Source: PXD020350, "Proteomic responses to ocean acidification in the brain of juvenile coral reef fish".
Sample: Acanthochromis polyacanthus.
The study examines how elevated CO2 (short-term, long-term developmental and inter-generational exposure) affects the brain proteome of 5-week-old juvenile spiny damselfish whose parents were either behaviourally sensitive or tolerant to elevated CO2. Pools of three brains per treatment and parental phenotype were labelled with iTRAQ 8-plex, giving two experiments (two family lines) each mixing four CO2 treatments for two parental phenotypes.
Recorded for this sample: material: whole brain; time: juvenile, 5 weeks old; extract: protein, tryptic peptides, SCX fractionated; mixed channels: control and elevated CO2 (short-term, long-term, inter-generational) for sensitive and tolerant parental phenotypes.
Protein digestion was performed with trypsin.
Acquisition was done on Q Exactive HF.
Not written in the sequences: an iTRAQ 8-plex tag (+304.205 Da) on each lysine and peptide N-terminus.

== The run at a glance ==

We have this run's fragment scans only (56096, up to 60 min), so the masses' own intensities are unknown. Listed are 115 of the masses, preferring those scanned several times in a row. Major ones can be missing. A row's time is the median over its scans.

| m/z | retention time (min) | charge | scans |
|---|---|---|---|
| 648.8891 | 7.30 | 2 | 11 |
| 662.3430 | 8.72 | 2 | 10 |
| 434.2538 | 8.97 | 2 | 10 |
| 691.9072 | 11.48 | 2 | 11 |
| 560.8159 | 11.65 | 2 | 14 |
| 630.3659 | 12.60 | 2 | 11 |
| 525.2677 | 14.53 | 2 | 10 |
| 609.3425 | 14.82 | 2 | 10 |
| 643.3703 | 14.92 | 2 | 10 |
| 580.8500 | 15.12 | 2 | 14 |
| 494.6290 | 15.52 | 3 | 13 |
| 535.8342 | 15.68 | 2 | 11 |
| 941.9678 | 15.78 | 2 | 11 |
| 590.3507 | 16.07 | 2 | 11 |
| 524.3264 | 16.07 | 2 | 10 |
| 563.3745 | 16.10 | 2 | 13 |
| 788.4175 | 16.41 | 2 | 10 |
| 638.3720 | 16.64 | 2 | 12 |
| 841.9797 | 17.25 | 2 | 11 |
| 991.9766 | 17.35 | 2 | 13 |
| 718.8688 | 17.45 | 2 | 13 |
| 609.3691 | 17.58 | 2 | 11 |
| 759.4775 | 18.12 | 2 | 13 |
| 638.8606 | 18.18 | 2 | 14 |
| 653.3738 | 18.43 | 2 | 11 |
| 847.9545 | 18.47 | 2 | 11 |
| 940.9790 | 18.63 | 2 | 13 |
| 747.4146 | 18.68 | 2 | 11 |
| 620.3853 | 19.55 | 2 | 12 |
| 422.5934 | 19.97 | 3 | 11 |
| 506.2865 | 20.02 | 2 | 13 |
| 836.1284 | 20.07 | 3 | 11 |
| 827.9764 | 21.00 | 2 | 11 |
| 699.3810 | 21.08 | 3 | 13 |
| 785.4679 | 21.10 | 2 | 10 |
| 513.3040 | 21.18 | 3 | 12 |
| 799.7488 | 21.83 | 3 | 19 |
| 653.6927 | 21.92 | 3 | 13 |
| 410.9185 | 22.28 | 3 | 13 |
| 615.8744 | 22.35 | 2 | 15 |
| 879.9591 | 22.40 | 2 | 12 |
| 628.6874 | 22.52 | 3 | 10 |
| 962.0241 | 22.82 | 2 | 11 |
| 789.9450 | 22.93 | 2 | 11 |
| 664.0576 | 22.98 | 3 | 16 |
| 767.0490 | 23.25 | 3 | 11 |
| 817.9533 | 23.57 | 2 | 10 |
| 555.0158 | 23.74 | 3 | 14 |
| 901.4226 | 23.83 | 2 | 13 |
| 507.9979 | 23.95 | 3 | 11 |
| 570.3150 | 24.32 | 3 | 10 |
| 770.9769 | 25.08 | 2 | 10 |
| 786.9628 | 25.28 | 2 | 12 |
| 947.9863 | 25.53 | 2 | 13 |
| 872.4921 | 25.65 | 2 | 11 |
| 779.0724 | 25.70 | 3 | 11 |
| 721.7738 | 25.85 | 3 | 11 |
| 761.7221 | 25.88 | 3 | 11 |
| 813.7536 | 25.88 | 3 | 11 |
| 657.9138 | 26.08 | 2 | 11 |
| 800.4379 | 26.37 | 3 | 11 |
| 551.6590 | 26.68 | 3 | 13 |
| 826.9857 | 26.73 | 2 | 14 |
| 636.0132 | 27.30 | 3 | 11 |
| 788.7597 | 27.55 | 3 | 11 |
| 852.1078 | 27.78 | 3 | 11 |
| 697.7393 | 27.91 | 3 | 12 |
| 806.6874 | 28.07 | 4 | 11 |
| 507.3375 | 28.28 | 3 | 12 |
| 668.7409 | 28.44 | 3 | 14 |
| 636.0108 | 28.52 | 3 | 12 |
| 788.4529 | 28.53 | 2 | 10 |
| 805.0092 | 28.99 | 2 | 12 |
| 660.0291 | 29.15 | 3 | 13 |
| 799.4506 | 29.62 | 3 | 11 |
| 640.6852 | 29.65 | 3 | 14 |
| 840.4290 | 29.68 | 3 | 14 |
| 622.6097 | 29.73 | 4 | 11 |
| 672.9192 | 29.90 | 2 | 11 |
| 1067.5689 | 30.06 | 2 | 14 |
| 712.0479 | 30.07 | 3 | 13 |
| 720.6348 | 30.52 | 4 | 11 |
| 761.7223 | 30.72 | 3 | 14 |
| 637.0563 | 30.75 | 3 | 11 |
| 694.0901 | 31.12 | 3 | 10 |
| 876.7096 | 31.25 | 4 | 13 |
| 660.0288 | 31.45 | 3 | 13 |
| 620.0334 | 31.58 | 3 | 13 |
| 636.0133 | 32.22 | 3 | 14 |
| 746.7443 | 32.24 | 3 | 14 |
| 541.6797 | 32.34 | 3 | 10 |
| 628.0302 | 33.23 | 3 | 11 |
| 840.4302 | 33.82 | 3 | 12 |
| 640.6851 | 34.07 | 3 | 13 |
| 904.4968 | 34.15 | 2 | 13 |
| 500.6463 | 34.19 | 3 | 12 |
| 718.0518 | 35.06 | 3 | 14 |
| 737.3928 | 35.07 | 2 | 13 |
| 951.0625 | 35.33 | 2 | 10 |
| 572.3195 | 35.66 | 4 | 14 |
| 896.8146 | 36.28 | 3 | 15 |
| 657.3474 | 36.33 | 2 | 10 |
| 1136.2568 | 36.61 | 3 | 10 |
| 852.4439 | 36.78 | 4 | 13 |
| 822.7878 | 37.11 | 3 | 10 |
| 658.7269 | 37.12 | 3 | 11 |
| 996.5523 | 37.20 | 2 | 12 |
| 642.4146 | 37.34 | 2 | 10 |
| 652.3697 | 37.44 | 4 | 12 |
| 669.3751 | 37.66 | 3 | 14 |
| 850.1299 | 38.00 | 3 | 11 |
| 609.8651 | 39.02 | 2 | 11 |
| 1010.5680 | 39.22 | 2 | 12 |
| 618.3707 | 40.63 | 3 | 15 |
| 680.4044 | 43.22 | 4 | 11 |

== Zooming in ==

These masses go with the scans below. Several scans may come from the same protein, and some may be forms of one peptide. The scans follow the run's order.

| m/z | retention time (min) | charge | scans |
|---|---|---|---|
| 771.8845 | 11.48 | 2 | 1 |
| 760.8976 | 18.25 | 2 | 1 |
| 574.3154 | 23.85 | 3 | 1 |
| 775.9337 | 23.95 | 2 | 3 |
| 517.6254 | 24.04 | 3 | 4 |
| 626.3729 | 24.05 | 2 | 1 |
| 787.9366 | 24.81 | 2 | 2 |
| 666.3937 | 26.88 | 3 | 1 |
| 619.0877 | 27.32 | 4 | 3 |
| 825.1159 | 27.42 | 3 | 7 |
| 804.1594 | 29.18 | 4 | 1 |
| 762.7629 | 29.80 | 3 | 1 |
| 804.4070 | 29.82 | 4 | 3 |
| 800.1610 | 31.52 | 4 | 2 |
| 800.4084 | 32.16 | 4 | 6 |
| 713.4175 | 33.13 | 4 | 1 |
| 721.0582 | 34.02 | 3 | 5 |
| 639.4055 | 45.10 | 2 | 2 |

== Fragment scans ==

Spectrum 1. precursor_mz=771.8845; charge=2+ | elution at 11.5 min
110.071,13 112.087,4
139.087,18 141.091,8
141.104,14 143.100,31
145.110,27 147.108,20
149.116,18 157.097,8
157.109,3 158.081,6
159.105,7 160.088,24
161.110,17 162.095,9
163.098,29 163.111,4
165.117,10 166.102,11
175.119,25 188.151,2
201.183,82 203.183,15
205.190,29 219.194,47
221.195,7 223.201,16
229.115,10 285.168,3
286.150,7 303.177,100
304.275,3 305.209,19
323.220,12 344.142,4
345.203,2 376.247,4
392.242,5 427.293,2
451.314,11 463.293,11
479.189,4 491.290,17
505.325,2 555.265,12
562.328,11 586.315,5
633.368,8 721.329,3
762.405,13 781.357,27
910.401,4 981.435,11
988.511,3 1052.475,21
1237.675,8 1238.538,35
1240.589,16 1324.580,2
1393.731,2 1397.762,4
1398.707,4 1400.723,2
Best match: WAAEPEHDQR [0.99]
From: Cytochrome c1, heme protein, mitochondrial (A0A3Q1H146)
Fragment ions:
110.07	Imm-H
112.09	Imm-R-NH3
157.11	y1-H2O
175.12	y1
285.17	y2-H2O
286.15	y2-NH3
303.18	y2
463.29	a1
479.19	int. PEHD
491.29	b1
555.27	y4
562.33	b2
633.37	b3
762.41	b4
781.36	y6
910.40	y7
981.44	y8
988.51	b6
1052.48	y9
1240.59	b8

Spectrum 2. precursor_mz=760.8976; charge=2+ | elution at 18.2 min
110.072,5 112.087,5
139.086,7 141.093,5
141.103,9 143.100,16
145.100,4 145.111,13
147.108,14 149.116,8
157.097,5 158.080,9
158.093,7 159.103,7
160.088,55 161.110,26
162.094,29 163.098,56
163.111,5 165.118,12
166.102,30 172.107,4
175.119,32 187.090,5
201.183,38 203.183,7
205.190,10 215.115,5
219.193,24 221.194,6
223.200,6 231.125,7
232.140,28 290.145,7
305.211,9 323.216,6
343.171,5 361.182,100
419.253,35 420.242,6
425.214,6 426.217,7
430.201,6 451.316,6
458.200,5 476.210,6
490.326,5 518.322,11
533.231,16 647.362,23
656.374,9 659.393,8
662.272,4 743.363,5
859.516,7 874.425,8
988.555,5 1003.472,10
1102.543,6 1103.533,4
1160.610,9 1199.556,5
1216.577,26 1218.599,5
Best match: NLEVLDGDEGR [0.99]
From: Hexokinase-2 (A0A3Q1EZL6)
Fragment ions:
112.09	Imm-R-NH3
158.09	y1-NH3
175.12	y1
215.12	y2-NH3
232.14	y2
305.21	intact tag
343.17	y3-H2O
361.18	y3
419.25	b1
458.20	y4-H2O
476.21	y4
533.23	y5
988.56	b6
1102.54	y10
1160.61	b8

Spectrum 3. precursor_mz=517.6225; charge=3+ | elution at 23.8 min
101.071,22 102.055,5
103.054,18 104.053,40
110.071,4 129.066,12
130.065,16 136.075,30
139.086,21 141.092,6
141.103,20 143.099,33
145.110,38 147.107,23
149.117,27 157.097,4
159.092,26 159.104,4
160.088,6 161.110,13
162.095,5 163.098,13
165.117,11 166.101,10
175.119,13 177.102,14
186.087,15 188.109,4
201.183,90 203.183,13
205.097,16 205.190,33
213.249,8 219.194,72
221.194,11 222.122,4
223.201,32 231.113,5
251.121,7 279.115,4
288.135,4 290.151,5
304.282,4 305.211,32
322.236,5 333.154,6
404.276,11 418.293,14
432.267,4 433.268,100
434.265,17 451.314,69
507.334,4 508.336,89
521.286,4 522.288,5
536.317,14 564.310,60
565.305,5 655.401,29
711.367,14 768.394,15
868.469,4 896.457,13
Best match: QMFGQFGK [0.99]
From: RNA binding protein fox-1 homolog 2 (A0A3Q1FXT2)
Fragment ions:
101.07	Imm-Q
104.05	Imm-M
305.21	intact tag
333.15	int. FGQ
433.27	b1
451.31	y1
508.34	y2
536.32	a2
564.31	b2
655.40	y3
711.37	b3
768.39	b4
896.46	b5

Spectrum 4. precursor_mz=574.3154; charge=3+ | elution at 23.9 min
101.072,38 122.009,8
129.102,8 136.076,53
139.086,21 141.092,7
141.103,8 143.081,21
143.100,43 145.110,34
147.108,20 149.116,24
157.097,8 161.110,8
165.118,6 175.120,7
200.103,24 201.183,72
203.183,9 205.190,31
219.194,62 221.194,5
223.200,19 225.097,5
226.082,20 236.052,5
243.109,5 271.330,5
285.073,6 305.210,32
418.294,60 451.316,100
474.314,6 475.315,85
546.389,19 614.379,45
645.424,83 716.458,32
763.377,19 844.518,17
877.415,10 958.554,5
Best match: no reliable match

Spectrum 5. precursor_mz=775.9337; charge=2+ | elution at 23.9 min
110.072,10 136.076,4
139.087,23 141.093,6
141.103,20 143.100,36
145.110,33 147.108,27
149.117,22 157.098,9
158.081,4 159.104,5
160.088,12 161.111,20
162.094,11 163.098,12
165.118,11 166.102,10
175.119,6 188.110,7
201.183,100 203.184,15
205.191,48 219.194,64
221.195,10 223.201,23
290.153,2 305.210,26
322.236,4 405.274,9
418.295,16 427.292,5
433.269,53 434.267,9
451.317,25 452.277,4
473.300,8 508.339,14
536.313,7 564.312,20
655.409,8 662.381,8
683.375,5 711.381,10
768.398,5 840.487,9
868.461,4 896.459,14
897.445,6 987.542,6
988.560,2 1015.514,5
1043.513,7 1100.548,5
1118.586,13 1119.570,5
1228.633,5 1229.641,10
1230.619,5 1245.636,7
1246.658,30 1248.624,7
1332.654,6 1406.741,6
The same neutral mass as scan 3, at another charge and at about the same time. Shared peaks include that scan's b1, b2, b3, b4, b5, y1, y2 and y3.
Best match: QMFGQFGK [0.99]
From: RNA binding protein fox-1 homolog 2 (A0A3Q1FXT2)
Fragment ions:
305.21	intact tag
405.27	a1
433.27	b1
451.32	y1
508.34	y2
536.31	a2
564.31	b2
655.41	y3
683.38	a3
711.38	b3
768.40	b4
840.49	y5
868.46	a5
896.46	b5
987.54	y6
1043.51	b6
1100.55	b7
1118.59	y7

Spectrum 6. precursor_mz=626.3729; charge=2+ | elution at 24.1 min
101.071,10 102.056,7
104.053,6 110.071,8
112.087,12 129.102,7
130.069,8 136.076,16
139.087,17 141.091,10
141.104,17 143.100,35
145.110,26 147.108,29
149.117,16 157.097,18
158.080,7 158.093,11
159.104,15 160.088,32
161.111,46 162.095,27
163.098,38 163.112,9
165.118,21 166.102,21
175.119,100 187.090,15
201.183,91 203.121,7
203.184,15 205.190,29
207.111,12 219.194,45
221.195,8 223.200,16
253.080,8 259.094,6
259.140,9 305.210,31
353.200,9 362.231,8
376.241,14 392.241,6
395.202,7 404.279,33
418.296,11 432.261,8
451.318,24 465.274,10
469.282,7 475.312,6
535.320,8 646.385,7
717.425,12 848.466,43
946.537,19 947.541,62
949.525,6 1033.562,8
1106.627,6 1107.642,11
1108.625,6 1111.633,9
Best match: VMATIGVTR [0.99]
From: Protein phosphatase, Mg2+/Mn2+ dependent, 1J (A0A3Q1EKW1)
Fragment ions:
104.05	Imm-M
112.09	Imm-R-NH3
158.09	y1-NH3
175.12	y1
259.14	y2-NH3
305.21	intact tag
404.28	b1
432.26	y4
535.32	b2
646.39	y6
717.43	y7
848.47	y8

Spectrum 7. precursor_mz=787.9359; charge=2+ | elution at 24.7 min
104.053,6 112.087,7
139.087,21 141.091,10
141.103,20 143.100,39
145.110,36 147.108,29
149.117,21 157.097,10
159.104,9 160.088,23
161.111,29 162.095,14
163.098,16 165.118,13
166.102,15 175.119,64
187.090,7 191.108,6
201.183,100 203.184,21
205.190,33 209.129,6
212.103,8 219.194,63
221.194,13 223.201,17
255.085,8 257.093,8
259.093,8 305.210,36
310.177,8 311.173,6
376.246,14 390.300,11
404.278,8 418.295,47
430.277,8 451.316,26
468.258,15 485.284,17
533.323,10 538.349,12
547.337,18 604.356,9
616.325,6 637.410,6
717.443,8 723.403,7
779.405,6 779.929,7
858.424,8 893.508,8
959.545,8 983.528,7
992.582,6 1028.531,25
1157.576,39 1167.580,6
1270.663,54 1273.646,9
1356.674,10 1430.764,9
Best match: IEGIQNMPNVR [0.99]
From: Sarcosine dehydrogenase, mitochondrial (A0A3Q1ETL4)
Fragment ions:
104.05	Imm-M
112.09	Imm-R-NH3
175.12	y1
305.21	intact tag
311.17	int. PNV
390.30	a1
418.30	b1
468.26	y4-NH3
485.28	y4
547.34	b2
604.36	b3
616.33	y5
717.44	b4
858.42	y7
959.55	b6
1028.53	y9
1157.58	y10

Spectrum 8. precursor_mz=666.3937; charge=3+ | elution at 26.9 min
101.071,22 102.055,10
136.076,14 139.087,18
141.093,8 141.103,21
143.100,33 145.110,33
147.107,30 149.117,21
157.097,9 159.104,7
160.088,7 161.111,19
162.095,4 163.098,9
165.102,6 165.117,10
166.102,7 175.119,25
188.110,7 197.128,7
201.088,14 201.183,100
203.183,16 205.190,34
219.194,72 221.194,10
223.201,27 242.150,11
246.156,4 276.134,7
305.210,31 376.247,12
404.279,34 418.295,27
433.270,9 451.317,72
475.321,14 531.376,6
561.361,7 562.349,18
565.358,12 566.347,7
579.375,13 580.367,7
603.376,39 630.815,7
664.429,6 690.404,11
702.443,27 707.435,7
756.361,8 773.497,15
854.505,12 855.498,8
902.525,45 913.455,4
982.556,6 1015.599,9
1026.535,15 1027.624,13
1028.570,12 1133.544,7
Best match: VAQVAEIQFQQK [0.99]
From: Erlin-1 (A0A3Q1EF80)
Fragment ions:
101.07	Imm-Q
102.06	Imm-E
305.21	intact tag
404.28	b1
451.32	y1
475.32	b2
562.35	y2-NH3
579.38	y2
603.38	b3
690.40	y3-NH3
702.44	b4
707.44	y3
854.51	y4
902.53	b6
982.56	y5
1015.60	b7

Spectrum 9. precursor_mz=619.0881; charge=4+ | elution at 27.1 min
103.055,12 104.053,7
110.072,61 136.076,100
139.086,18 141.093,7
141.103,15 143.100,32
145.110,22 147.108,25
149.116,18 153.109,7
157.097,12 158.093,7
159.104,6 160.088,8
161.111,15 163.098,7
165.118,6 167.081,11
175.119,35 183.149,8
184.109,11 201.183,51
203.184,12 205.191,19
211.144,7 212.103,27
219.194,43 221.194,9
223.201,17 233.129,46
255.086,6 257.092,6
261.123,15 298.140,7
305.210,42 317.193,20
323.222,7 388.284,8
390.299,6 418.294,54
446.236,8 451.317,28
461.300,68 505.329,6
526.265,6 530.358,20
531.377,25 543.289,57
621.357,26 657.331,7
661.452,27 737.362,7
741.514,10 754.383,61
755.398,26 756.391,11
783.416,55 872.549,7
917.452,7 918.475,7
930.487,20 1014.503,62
Best match: LSDYFPKPYPNPEAAR [0.99]
From: Cytochrome c1, heme protein, mitochondrial (A0A3Q1H146)
Fragment ions:
136.08	Imm-Y
158.09	y1-NH3
175.12	y1
298.14	int. PEA
305.21	intact tag
317.19	y3
390.30	a1
418.29	b1
446.24	y4
505.33	b2
526.27	y5-NH3
543.29	y5
657.33	y6
737.36	y7-NH3
754.38	y7
783.42	b4
917.45	y8
930.49	b5
1014.50	y9

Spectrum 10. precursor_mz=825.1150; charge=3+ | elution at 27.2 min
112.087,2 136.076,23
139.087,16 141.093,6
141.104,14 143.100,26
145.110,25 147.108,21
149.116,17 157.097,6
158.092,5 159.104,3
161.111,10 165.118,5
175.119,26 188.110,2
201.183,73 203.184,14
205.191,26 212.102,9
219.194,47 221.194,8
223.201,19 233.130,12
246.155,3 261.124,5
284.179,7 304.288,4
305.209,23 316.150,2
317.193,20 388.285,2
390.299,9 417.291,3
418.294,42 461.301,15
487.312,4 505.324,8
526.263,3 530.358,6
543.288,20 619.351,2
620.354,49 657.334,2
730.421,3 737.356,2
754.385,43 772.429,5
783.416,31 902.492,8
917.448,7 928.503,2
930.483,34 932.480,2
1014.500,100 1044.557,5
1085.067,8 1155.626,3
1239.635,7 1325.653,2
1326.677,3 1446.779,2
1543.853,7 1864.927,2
The same neutral mass as scan 9, in a different charge state and at about the same time. Shared peaks include scan 9's b5, y1, y3, y5, y6, y7, y8 and y9.
Best match: LSDYFPKPYPNPEAAR [0.99]
From: Cytochrome c1, heme protein, mitochondrial (A0A3Q1H146)
Fragment ions:
112.09	Imm-R-NH3
136.08	Imm-Y
158.09	y1-NH3
175.12	y1
212.10	int. PN
233.13	int. PY-CO
246.16	y2
261.12	int. PY
317.19	y3
390.30	a1
418.29	b1
487.31	b2-H2O
505.32	b2
526.26	y5-NH3
530.36	int. PK
543.29	y5
620.35	b3
657.33	y6
730.42	b7++
737.36	y7-NH3
754.39	y7
772.43	y11++
783.42	b4
902.49	a5
917.45	y8
930.48	b5
1014.50	y9
1446.78	y10
1543.85	y11

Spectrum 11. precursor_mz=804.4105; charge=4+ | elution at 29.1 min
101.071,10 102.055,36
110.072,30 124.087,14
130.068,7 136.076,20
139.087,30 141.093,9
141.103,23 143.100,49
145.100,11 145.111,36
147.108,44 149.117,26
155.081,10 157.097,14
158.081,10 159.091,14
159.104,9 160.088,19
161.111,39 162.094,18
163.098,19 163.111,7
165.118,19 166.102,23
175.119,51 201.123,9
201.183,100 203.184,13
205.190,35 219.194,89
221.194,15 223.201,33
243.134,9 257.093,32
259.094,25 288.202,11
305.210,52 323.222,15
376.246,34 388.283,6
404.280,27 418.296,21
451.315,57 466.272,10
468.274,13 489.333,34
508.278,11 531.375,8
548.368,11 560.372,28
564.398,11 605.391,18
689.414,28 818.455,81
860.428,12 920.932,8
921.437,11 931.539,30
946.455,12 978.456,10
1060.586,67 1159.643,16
Best match: AIAEEIEVVDGPDDNGEM[+15.9949]FTRPGK with an M+1 precursor [0.95]
From: Cytochrome c1, heme protein, mitochondrial (A0A3Q1H146)
Fragment ions:
102.06	Imm-E
305.21	intact tag
376.25	b1
451.32	y1
489.33	b2
560.37	b3
605.39	y3
689.41	b4
818.46	b5
920.93	y14++
921.44	y14++ isotope
931.54	b6
946.46	y15-CH4SO++
978.46	y15++
1060.59	b7
1159.64	b8

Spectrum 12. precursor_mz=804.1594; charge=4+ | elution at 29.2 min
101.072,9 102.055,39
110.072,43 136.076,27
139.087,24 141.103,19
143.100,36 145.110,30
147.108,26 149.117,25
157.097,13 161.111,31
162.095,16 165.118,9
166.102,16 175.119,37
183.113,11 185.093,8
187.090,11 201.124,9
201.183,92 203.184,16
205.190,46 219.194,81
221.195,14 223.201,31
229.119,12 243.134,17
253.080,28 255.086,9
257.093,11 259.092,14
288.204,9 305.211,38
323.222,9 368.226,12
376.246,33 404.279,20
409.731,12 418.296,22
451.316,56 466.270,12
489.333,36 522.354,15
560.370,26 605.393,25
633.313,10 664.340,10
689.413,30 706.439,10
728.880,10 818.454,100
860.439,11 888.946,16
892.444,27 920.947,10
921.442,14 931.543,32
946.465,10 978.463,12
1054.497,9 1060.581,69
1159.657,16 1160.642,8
Best match: AIAEEIEVVDGPDDNGEM[+15.9949]FTRPGK [0.99]
From: Cytochrome c1, heme protein, mitochondrial (A0A3Q1H146)
Fragment ions:
102.06	Imm-E
305.21	intact tag
376.25	b1
451.32	y1
489.33	b2
560.37	b3
605.39	y3
689.41	b4
728.88	y10++
818.45	b5
860.44	y13-CH4SO++
888.95	y14-CH4SO++
892.44	y13++
920.95	y14++
921.44	y14++ isotope
931.54	b6
946.47	y15-CH4SO++
978.46	y15++
1060.58	b7
1159.66	b8

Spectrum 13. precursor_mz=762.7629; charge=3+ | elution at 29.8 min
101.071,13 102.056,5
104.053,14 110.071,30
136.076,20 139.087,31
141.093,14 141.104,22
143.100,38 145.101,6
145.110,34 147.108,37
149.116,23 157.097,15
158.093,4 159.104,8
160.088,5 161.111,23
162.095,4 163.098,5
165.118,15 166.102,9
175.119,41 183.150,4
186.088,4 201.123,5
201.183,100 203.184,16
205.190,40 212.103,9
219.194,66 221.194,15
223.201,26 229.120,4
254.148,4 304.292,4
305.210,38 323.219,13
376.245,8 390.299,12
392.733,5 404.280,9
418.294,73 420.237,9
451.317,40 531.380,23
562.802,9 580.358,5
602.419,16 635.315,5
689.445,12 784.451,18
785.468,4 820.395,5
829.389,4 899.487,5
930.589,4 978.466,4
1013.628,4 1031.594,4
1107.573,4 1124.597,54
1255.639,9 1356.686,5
Best match: unknown

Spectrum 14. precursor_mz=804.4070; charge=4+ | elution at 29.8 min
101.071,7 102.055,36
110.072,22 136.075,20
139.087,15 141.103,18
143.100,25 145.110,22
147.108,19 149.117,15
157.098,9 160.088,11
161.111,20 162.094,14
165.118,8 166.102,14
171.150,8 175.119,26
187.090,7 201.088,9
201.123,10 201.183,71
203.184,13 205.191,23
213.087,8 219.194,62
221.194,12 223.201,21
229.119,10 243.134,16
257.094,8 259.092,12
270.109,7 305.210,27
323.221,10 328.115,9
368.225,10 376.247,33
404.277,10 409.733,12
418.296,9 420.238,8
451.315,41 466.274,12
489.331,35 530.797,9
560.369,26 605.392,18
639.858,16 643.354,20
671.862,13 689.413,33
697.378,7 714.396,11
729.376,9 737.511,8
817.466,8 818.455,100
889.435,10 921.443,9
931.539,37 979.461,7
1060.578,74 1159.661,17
Compared with scan 12, this peptide measures about 0.99 Da heavier. Recurring here: that scan's b3, b4, b5, b6, b7, b8, y1 and y3. Shifted by that mass, divided by the ion's charge: that scan's y10++ to 729.38, y14++ to 921.44.
Best match: AIAEEIEVVDGPDDN[+0.9840]GEM[+15.9949]FTRPGK [0.95]
From: Cytochrome c1, heme protein, mitochondrial (A0A3Q1H146)
Fragment ions:
102.06	Imm-E
270.11	int. DGP
305.21	intact tag
328.12	int. PDD
376.25	b1
451.32	y1
489.33	b2
560.37	b3
605.39	y3
639.86	y9-CH4SO++
643.35	y8++
671.86	y9++
689.41	b4
729.38	y10++
818.46	b5
889.44	y14-CH4SO++
921.44	y14++
931.54	b6
1060.58	b7
1159.66	b8

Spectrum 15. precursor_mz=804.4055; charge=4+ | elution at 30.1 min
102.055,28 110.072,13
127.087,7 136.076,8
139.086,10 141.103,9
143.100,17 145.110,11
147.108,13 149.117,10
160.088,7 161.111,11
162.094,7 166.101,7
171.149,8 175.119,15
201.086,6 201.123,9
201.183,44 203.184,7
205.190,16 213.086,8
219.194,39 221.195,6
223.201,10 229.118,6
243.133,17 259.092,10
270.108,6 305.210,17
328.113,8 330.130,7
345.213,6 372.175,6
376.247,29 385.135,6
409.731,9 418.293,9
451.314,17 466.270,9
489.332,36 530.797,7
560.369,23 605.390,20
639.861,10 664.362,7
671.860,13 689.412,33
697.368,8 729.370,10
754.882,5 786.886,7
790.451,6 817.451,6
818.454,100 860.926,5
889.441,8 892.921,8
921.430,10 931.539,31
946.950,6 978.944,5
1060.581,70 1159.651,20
The same precursor as scan 14 and at about the same time. Shared peaks include that scan's b6, b7, b8, y1, y3, y9++, y10++ and y14++.
Best match: AIAEEIEVVDGPDDN[+0.9840]GEM[+15.9949]FTRPGK [0.98]
From: Cytochrome c1, heme protein, mitochondrial (A0A3Q1H146)
Fragment ions:
102.06	Imm-E
201.09	int. AE
201.12	int. EV-CO
213.09	int. PD
229.12	int. EV
243.13	int. EI
259.09	int. EE
270.11	int. DGP
305.21	intact tag
328.11	int. PDD
330.13	int. AEE
372.18	int. EEI
376.25	b1
385.14	int. DGPD
451.31	y1
489.33	b2
560.37	b3
605.39	y3
639.86	y9-CH4SO++
671.86	y9++
689.41	b4
697.37	y10-CH4SO++
729.37	y10++
754.88	y11-CH4SO++
786.89	y11++
818.45	b5
860.93	y13-CH4SO++
892.92	y13++
921.43	y14++
931.54	b6
946.95	y15-CH4SO++
978.94	y15++
1060.58	b7
1159.65	b8

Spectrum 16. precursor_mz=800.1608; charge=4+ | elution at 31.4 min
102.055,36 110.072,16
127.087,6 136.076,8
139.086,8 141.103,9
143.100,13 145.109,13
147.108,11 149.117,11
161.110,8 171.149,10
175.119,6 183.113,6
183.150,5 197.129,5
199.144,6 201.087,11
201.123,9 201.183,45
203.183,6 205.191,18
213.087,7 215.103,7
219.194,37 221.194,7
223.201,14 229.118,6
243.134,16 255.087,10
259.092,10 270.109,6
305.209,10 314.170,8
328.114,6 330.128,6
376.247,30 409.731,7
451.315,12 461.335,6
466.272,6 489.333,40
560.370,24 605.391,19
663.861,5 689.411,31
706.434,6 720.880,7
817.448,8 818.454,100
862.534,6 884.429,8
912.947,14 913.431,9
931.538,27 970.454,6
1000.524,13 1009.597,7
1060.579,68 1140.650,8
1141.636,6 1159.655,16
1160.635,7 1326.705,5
Against scan 12, the neutral mass is about 15.99 Da lighter. The peaks in common include scan 12's b3, b4, b5, b6, b7, b8, y1 and y3. Shifted by that mass, divided by the ion's charge: that scan's y10++ to 720.88, y13++ to 884.43, y14++ to 912.95, y15++ to 970.45.
Best match: AIAEEIEVVDGPDDNGEMFTRPGK [0.99]
From: Cytochrome c1, heme protein, mitochondrial (A0A3Q1H146)
Fragment ions:
102.06	Imm-E
171.15	int. VV-CO
199.14	int. VV
201.09	int. AE
201.12	int. EV-CO
213.09	int. PD
215.10	int. VD
229.12	int. EV
243.13	int. EI
259.09	int. EE
270.11	int. DGP
305.21	intact tag
314.17	int. IAE
328.11	int. PDD
330.13	int. AEE
376.25	b1
451.32	y1
461.34	a2
489.33	b2
560.37	b3
605.39	y3
663.86	y9++
689.41	b4
720.88	y10++
818.45	b5
862.53	y5
884.43	y13++
912.95	y14++
931.54	b6
970.45	y15++
1009.60	y6
1060.58	b7
1140.65	y7
1141.64	b8-H2O
1159.66	b8
1326.71	y9

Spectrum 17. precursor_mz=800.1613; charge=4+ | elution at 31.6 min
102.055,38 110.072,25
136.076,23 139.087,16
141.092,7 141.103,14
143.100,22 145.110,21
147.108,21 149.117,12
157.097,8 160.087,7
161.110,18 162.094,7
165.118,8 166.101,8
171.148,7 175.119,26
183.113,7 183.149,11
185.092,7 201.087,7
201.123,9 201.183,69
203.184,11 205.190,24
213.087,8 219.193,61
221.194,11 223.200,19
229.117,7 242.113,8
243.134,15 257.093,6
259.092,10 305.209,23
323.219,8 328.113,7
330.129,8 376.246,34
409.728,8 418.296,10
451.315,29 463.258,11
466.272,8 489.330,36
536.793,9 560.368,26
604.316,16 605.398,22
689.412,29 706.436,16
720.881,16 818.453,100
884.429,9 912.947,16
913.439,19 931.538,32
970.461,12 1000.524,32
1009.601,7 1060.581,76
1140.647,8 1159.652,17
Same precursor as scan 16 and at about the same time. Shared peaks include that scan's y1, y3, y6, y7, y10++, y13++, y14++ and y15++.
Best match: AIAEEIEVVDGPDDNGEMFTRPGK [0.99]
From: Cytochrome c1, heme protein, mitochondrial (A0A3Q1H146)
Fragment ions:
102.06	Imm-E
305.21	intact tag
328.11	int. PDD
330.13	int. AEE
376.25	b1
451.32	y1
489.33	b2
560.37	b3
605.40	y3
689.41	b4
720.88	y10++
818.45	b5
884.43	y13++
912.95	y14++
931.54	b6
970.46	y15++
1009.60	y6
1060.58	b7
1140.65	y7
1159.65	b8

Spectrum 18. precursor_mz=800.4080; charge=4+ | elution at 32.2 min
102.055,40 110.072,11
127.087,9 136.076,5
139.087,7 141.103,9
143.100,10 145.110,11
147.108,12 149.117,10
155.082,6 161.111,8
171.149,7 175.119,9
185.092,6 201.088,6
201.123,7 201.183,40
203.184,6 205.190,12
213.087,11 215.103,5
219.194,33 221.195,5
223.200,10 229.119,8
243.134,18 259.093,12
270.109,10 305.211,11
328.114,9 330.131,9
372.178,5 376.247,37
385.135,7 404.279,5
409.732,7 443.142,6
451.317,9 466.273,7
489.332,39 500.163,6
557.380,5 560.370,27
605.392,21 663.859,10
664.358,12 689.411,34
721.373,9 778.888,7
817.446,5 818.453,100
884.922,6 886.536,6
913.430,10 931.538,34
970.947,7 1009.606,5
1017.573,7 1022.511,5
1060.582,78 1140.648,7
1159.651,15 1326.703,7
Compared with scan 17, this peptide measures about 0.99 Da heavier. Recurring here: that scan's b5, b6, b7, b8, y1, y3, y6 and y7. Shifted by that mass, divided by the ion's charge: that scan's y10++ to 721.37, y13++ to 884.92, y14++ to 913.43, y15++ to 970.95.
Best match: AIAEEIEVVDGPDDN[+0.9840]GEMFTRPGK [0.98]
From: Cytochrome c1, heme protein, mitochondrial (A0A3Q1H146)
Fragment ions:
102.06	Imm-E
127.09	int. GP-CO
155.08	int. GP
185.09	int. PD-CO
201.09	int. AE
201.12	int. EV-CO
213.09	int. PD
215.10	int. VD
229.12	int. EV
243.13	int. EI
259.09	int. EE
270.11	int. DGP
305.21	intact tag
328.11	int. PDD
330.13	int. AEE
372.18	int. EEI
376.25	b1
385.14	int. DGPD
443.14	int. PDDN[+0.9840]
451.32	y1
489.33	b2
500.16	int. PDDN[+0.9840]G
560.37	b3
605.39	y3
663.86	y9++
664.36	y9++ isotope
689.41	b4
721.37	y10++
778.89	y11++
818.45	b5
884.92	y13++
913.43	y14++
931.54	b6
970.95	y15++
1009.61	y6
1060.58	b7
1140.65	y7
1159.65	b8
1326.70	y9

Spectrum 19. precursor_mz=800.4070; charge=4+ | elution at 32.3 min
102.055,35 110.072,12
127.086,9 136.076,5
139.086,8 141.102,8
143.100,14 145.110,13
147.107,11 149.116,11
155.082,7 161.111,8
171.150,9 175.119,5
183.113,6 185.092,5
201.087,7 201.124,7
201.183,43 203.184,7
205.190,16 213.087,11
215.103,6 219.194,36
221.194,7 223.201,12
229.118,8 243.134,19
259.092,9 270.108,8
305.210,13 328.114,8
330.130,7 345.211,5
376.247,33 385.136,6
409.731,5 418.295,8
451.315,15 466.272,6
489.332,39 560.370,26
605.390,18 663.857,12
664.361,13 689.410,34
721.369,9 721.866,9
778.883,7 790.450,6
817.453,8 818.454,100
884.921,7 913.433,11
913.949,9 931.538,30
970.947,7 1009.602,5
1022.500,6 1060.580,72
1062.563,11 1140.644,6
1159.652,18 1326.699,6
Same precursor as scan 18 and at about the same time. Shared peaks include scan 18's y7, y9, y9++, y10++, y11++, y13++, y14++ and y15++.
Best match: AIAEEIEVVDGPDDN[+0.9840]GEMFTRPGK [0.99]
From: Cytochrome c1, heme protein, mitochondrial (A0A3Q1H146)
Fragment ions:
102.06	Imm-E
127.09	int. GP-CO
155.08	int. GP
185.09	int. PD-CO
201.09	int. AE
201.12	int. EV-CO
213.09	int. PD
215.10	int. VD
229.12	int. EV
243.13	int. EI
259.09	int. EE
270.11	int. DGP
305.21	intact tag
328.11	int. PDD
330.13	int. AEE
376.25	b1
385.14	int. DGPD
451.32	y1
489.33	b2
560.37	b3
605.39	y3
663.86	y9++
664.36	y9++ isotope
689.41	b4
721.37	y10++
721.87	y10++ isotope
778.88	y11++
818.45	b5
884.92	y13++
913.43	y14++
931.54	b6
970.95	y15++
1009.60	y6
1060.58	b7
1140.64	y7
1159.65	b8
1326.70	y9

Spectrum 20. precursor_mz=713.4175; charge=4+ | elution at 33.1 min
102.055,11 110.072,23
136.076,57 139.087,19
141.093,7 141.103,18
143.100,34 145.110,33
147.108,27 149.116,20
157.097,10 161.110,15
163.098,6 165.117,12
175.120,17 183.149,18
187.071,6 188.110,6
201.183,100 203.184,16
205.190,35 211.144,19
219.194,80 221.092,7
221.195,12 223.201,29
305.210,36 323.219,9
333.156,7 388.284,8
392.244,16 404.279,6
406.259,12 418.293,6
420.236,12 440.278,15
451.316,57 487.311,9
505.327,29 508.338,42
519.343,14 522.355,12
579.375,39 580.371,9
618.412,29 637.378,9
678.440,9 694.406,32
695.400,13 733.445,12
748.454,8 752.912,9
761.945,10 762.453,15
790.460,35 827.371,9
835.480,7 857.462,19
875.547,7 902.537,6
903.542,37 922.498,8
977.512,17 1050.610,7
Best match: TIVEDDLKFPLIYGEGK with an M+1 precursor [0.99]
From: Protein phosphatase, Mg2+/Mn2+ dependent, 1J (A0A3Q1EKW1)
Fragment ions:
102.06	Imm-E
136.08	Imm-Y
305.21	intact tag
406.26	b1
420.24	y5-H2O++
451.32	y1
508.34	y2
519.34	b2
618.41	b3
637.38	y3
694.41	y4
761.95	b8++
762.45	b8++ isotope
835.48	b9++
857.46	y5
977.51	b6

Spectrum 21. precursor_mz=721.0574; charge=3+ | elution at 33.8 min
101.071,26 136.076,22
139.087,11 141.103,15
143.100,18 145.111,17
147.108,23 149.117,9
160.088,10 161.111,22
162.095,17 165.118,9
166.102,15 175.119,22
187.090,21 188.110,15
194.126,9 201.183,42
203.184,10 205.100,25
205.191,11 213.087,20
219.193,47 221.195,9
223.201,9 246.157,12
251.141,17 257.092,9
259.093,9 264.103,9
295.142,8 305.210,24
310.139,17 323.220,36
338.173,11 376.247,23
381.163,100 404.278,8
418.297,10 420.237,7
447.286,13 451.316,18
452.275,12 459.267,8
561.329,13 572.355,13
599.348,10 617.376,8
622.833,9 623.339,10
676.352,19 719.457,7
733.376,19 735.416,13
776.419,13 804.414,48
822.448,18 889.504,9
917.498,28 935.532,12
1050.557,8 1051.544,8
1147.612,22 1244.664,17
Best match: AANN[+0.9840]GALPPDLSYIVNAR [0.99]
From: Cytochrome c1, heme protein, mitochondrial (A0A3Q1H146)
Fragment ions:
136.08	Imm-Y
175.12	y1
246.16	y2
305.21	intact tag
310.14	int. PPD
376.25	b1
447.29	b2
459.27	y4
561.33	b3
572.36	y5
622.83	y11++
623.34	y11++ isotope
676.35	b4
733.38	b5
735.42	y6
776.42	a6
804.41	b6
822.45	y7
889.50	a7
917.50	b7
935.53	y8
1050.56	y9
1147.61	y10
1244.66	y11

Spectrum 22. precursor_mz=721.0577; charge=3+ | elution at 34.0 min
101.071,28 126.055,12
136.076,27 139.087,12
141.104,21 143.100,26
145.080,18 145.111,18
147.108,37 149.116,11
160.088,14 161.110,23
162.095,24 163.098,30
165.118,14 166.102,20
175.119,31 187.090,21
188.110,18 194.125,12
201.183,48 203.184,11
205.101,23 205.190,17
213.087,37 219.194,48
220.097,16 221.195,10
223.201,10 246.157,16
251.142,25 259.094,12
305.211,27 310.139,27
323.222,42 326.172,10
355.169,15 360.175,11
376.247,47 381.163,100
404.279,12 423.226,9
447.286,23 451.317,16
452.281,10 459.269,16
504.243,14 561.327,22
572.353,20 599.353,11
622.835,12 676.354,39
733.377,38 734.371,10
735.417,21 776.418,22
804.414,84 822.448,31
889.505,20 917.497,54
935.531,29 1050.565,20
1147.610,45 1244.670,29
Same precursor as scan 21 and at about the same time. Recurring here: scan 21's y5, y6, y7, y8, y9, y10, y11 and y11++.
Best match: AANN[+0.9840]GALPPDLSYIVNAR [0.98]
From: Cytochrome c1, heme protein, mitochondrial (A0A3Q1H146)
Fragment ions:
136.08	Imm-Y
175.12	y1
246.16	y2
305.21	intact tag
310.14	int. PPD
326.17	int. PDL
376.25	b1
423.23	int. LPPD
447.29	b2
459.27	y4
561.33	b3
572.35	y5
622.84	y11++
676.35	b4
733.38	b5
735.42	y6
776.42	a6
804.41	b6
822.45	y7
889.51	a7
917.50	b7
935.53	y8
1050.57	y9
1147.61	y10
1244.67	y11

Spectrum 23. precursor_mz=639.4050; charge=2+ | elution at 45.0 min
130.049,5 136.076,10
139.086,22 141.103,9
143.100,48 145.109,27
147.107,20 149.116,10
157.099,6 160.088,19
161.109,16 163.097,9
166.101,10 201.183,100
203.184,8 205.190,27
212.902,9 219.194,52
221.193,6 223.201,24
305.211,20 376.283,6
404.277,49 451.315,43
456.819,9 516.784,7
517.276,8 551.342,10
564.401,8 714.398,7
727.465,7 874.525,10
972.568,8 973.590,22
Best match: no confident match

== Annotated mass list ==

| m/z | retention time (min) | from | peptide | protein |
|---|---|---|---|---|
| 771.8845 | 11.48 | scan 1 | WAAEPEHDQR | Cytochrome c1, heme protein, mitochondrial (A0A3Q1H146) |
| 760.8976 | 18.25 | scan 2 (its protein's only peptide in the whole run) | NLEVLDGDEGR | Hexokinase-2 (A0A3Q1EZL6) (rests on one peptide) |
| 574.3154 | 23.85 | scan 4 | unknown | - |
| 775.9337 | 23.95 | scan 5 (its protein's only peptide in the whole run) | QMFGQFGK | RNA binding protein fox-1 homolog 2 (A0A3Q1FXT2) (rests on one peptide) |
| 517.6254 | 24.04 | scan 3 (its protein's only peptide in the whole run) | QMFGQFGK | RNA binding protein fox-1 homolog 2 (A0A3Q1FXT2) (rests on one peptide) |
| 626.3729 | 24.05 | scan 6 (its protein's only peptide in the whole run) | VMATIGVTR | Protein phosphatase, Mg2+/Mn2+ dependent, 1J (A0A3Q1EKW1) (rests on one peptide) |
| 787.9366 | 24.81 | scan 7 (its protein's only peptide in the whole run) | IEGIQNMPNVR | Sarcosine dehydrogenase, mitochondrial (A0A3Q1ETL4) (rests on one peptide) |
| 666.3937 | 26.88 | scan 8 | VAQVAEIQFQQK | Erlin-1 (A0A3Q1EF80) |
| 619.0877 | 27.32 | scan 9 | LSDYFPKPYPNPEAAR | Cytochrome c1, heme protein, mitochondrial (A0A3Q1H146) |
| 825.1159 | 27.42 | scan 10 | LSDYFPKPYPNPEAAR | Cytochrome c1, heme protein, mitochondrial (A0A3Q1H146) |
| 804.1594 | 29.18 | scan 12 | AIAEEIEVVDGPDDNGEM[+15.9949]FTRPGK | Cytochrome c1, heme protein, mitochondrial (A0A3Q1H146) |
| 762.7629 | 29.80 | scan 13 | unknown | - |
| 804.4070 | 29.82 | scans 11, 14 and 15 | AIAEEIEVVDGPDDN[+0.9840]GEM[+15.9949]FTRPGK | Cytochrome c1, heme protein, mitochondrial (A0A3Q1H146) |
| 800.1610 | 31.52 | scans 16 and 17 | AIAEEIEVVDGPDDNGEMFTRPGK | Cytochrome c1, heme protein, mitochondrial (A0A3Q1H146) |
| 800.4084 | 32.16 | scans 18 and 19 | AIAEEIEVVDGPDDN[+0.9840]GEMFTRPGK | Cytochrome c1, heme protein, mitochondrial (A0A3Q1H146) |
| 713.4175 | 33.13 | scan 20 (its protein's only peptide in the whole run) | TIVEDDLKFPLIYGEGK with an M+1 precursor | Protein phosphatase, Mg2+/Mn2+ dependent, 1J (A0A3Q1EKW1) (rests on one peptide) |
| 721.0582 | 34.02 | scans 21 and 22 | AANN[+0.9840]GALPPDLSYIVNAR | Cytochrome c1, heme protein, mitochondrial (A0A3Q1H146) |
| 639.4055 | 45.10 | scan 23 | unknown | - |

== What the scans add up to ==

- Scans 1, 9, 10, 11, 12, 14, 15, 16, 17, 18, 19, 21 and 22: 4 peptides of Cytochrome c1, heme protein, mitochondrial (A0A3Q1H146). These scans cover residues 100-157 and 229-238 of its 278 residues.
- Scans 6 and 20: 2 peptides of Protein phosphatase, Mg2+/Mn2+ dependent, 1J (A0A3Q1EKW1). These scans cover residues 349-365 and 369-377 of its 501 residues.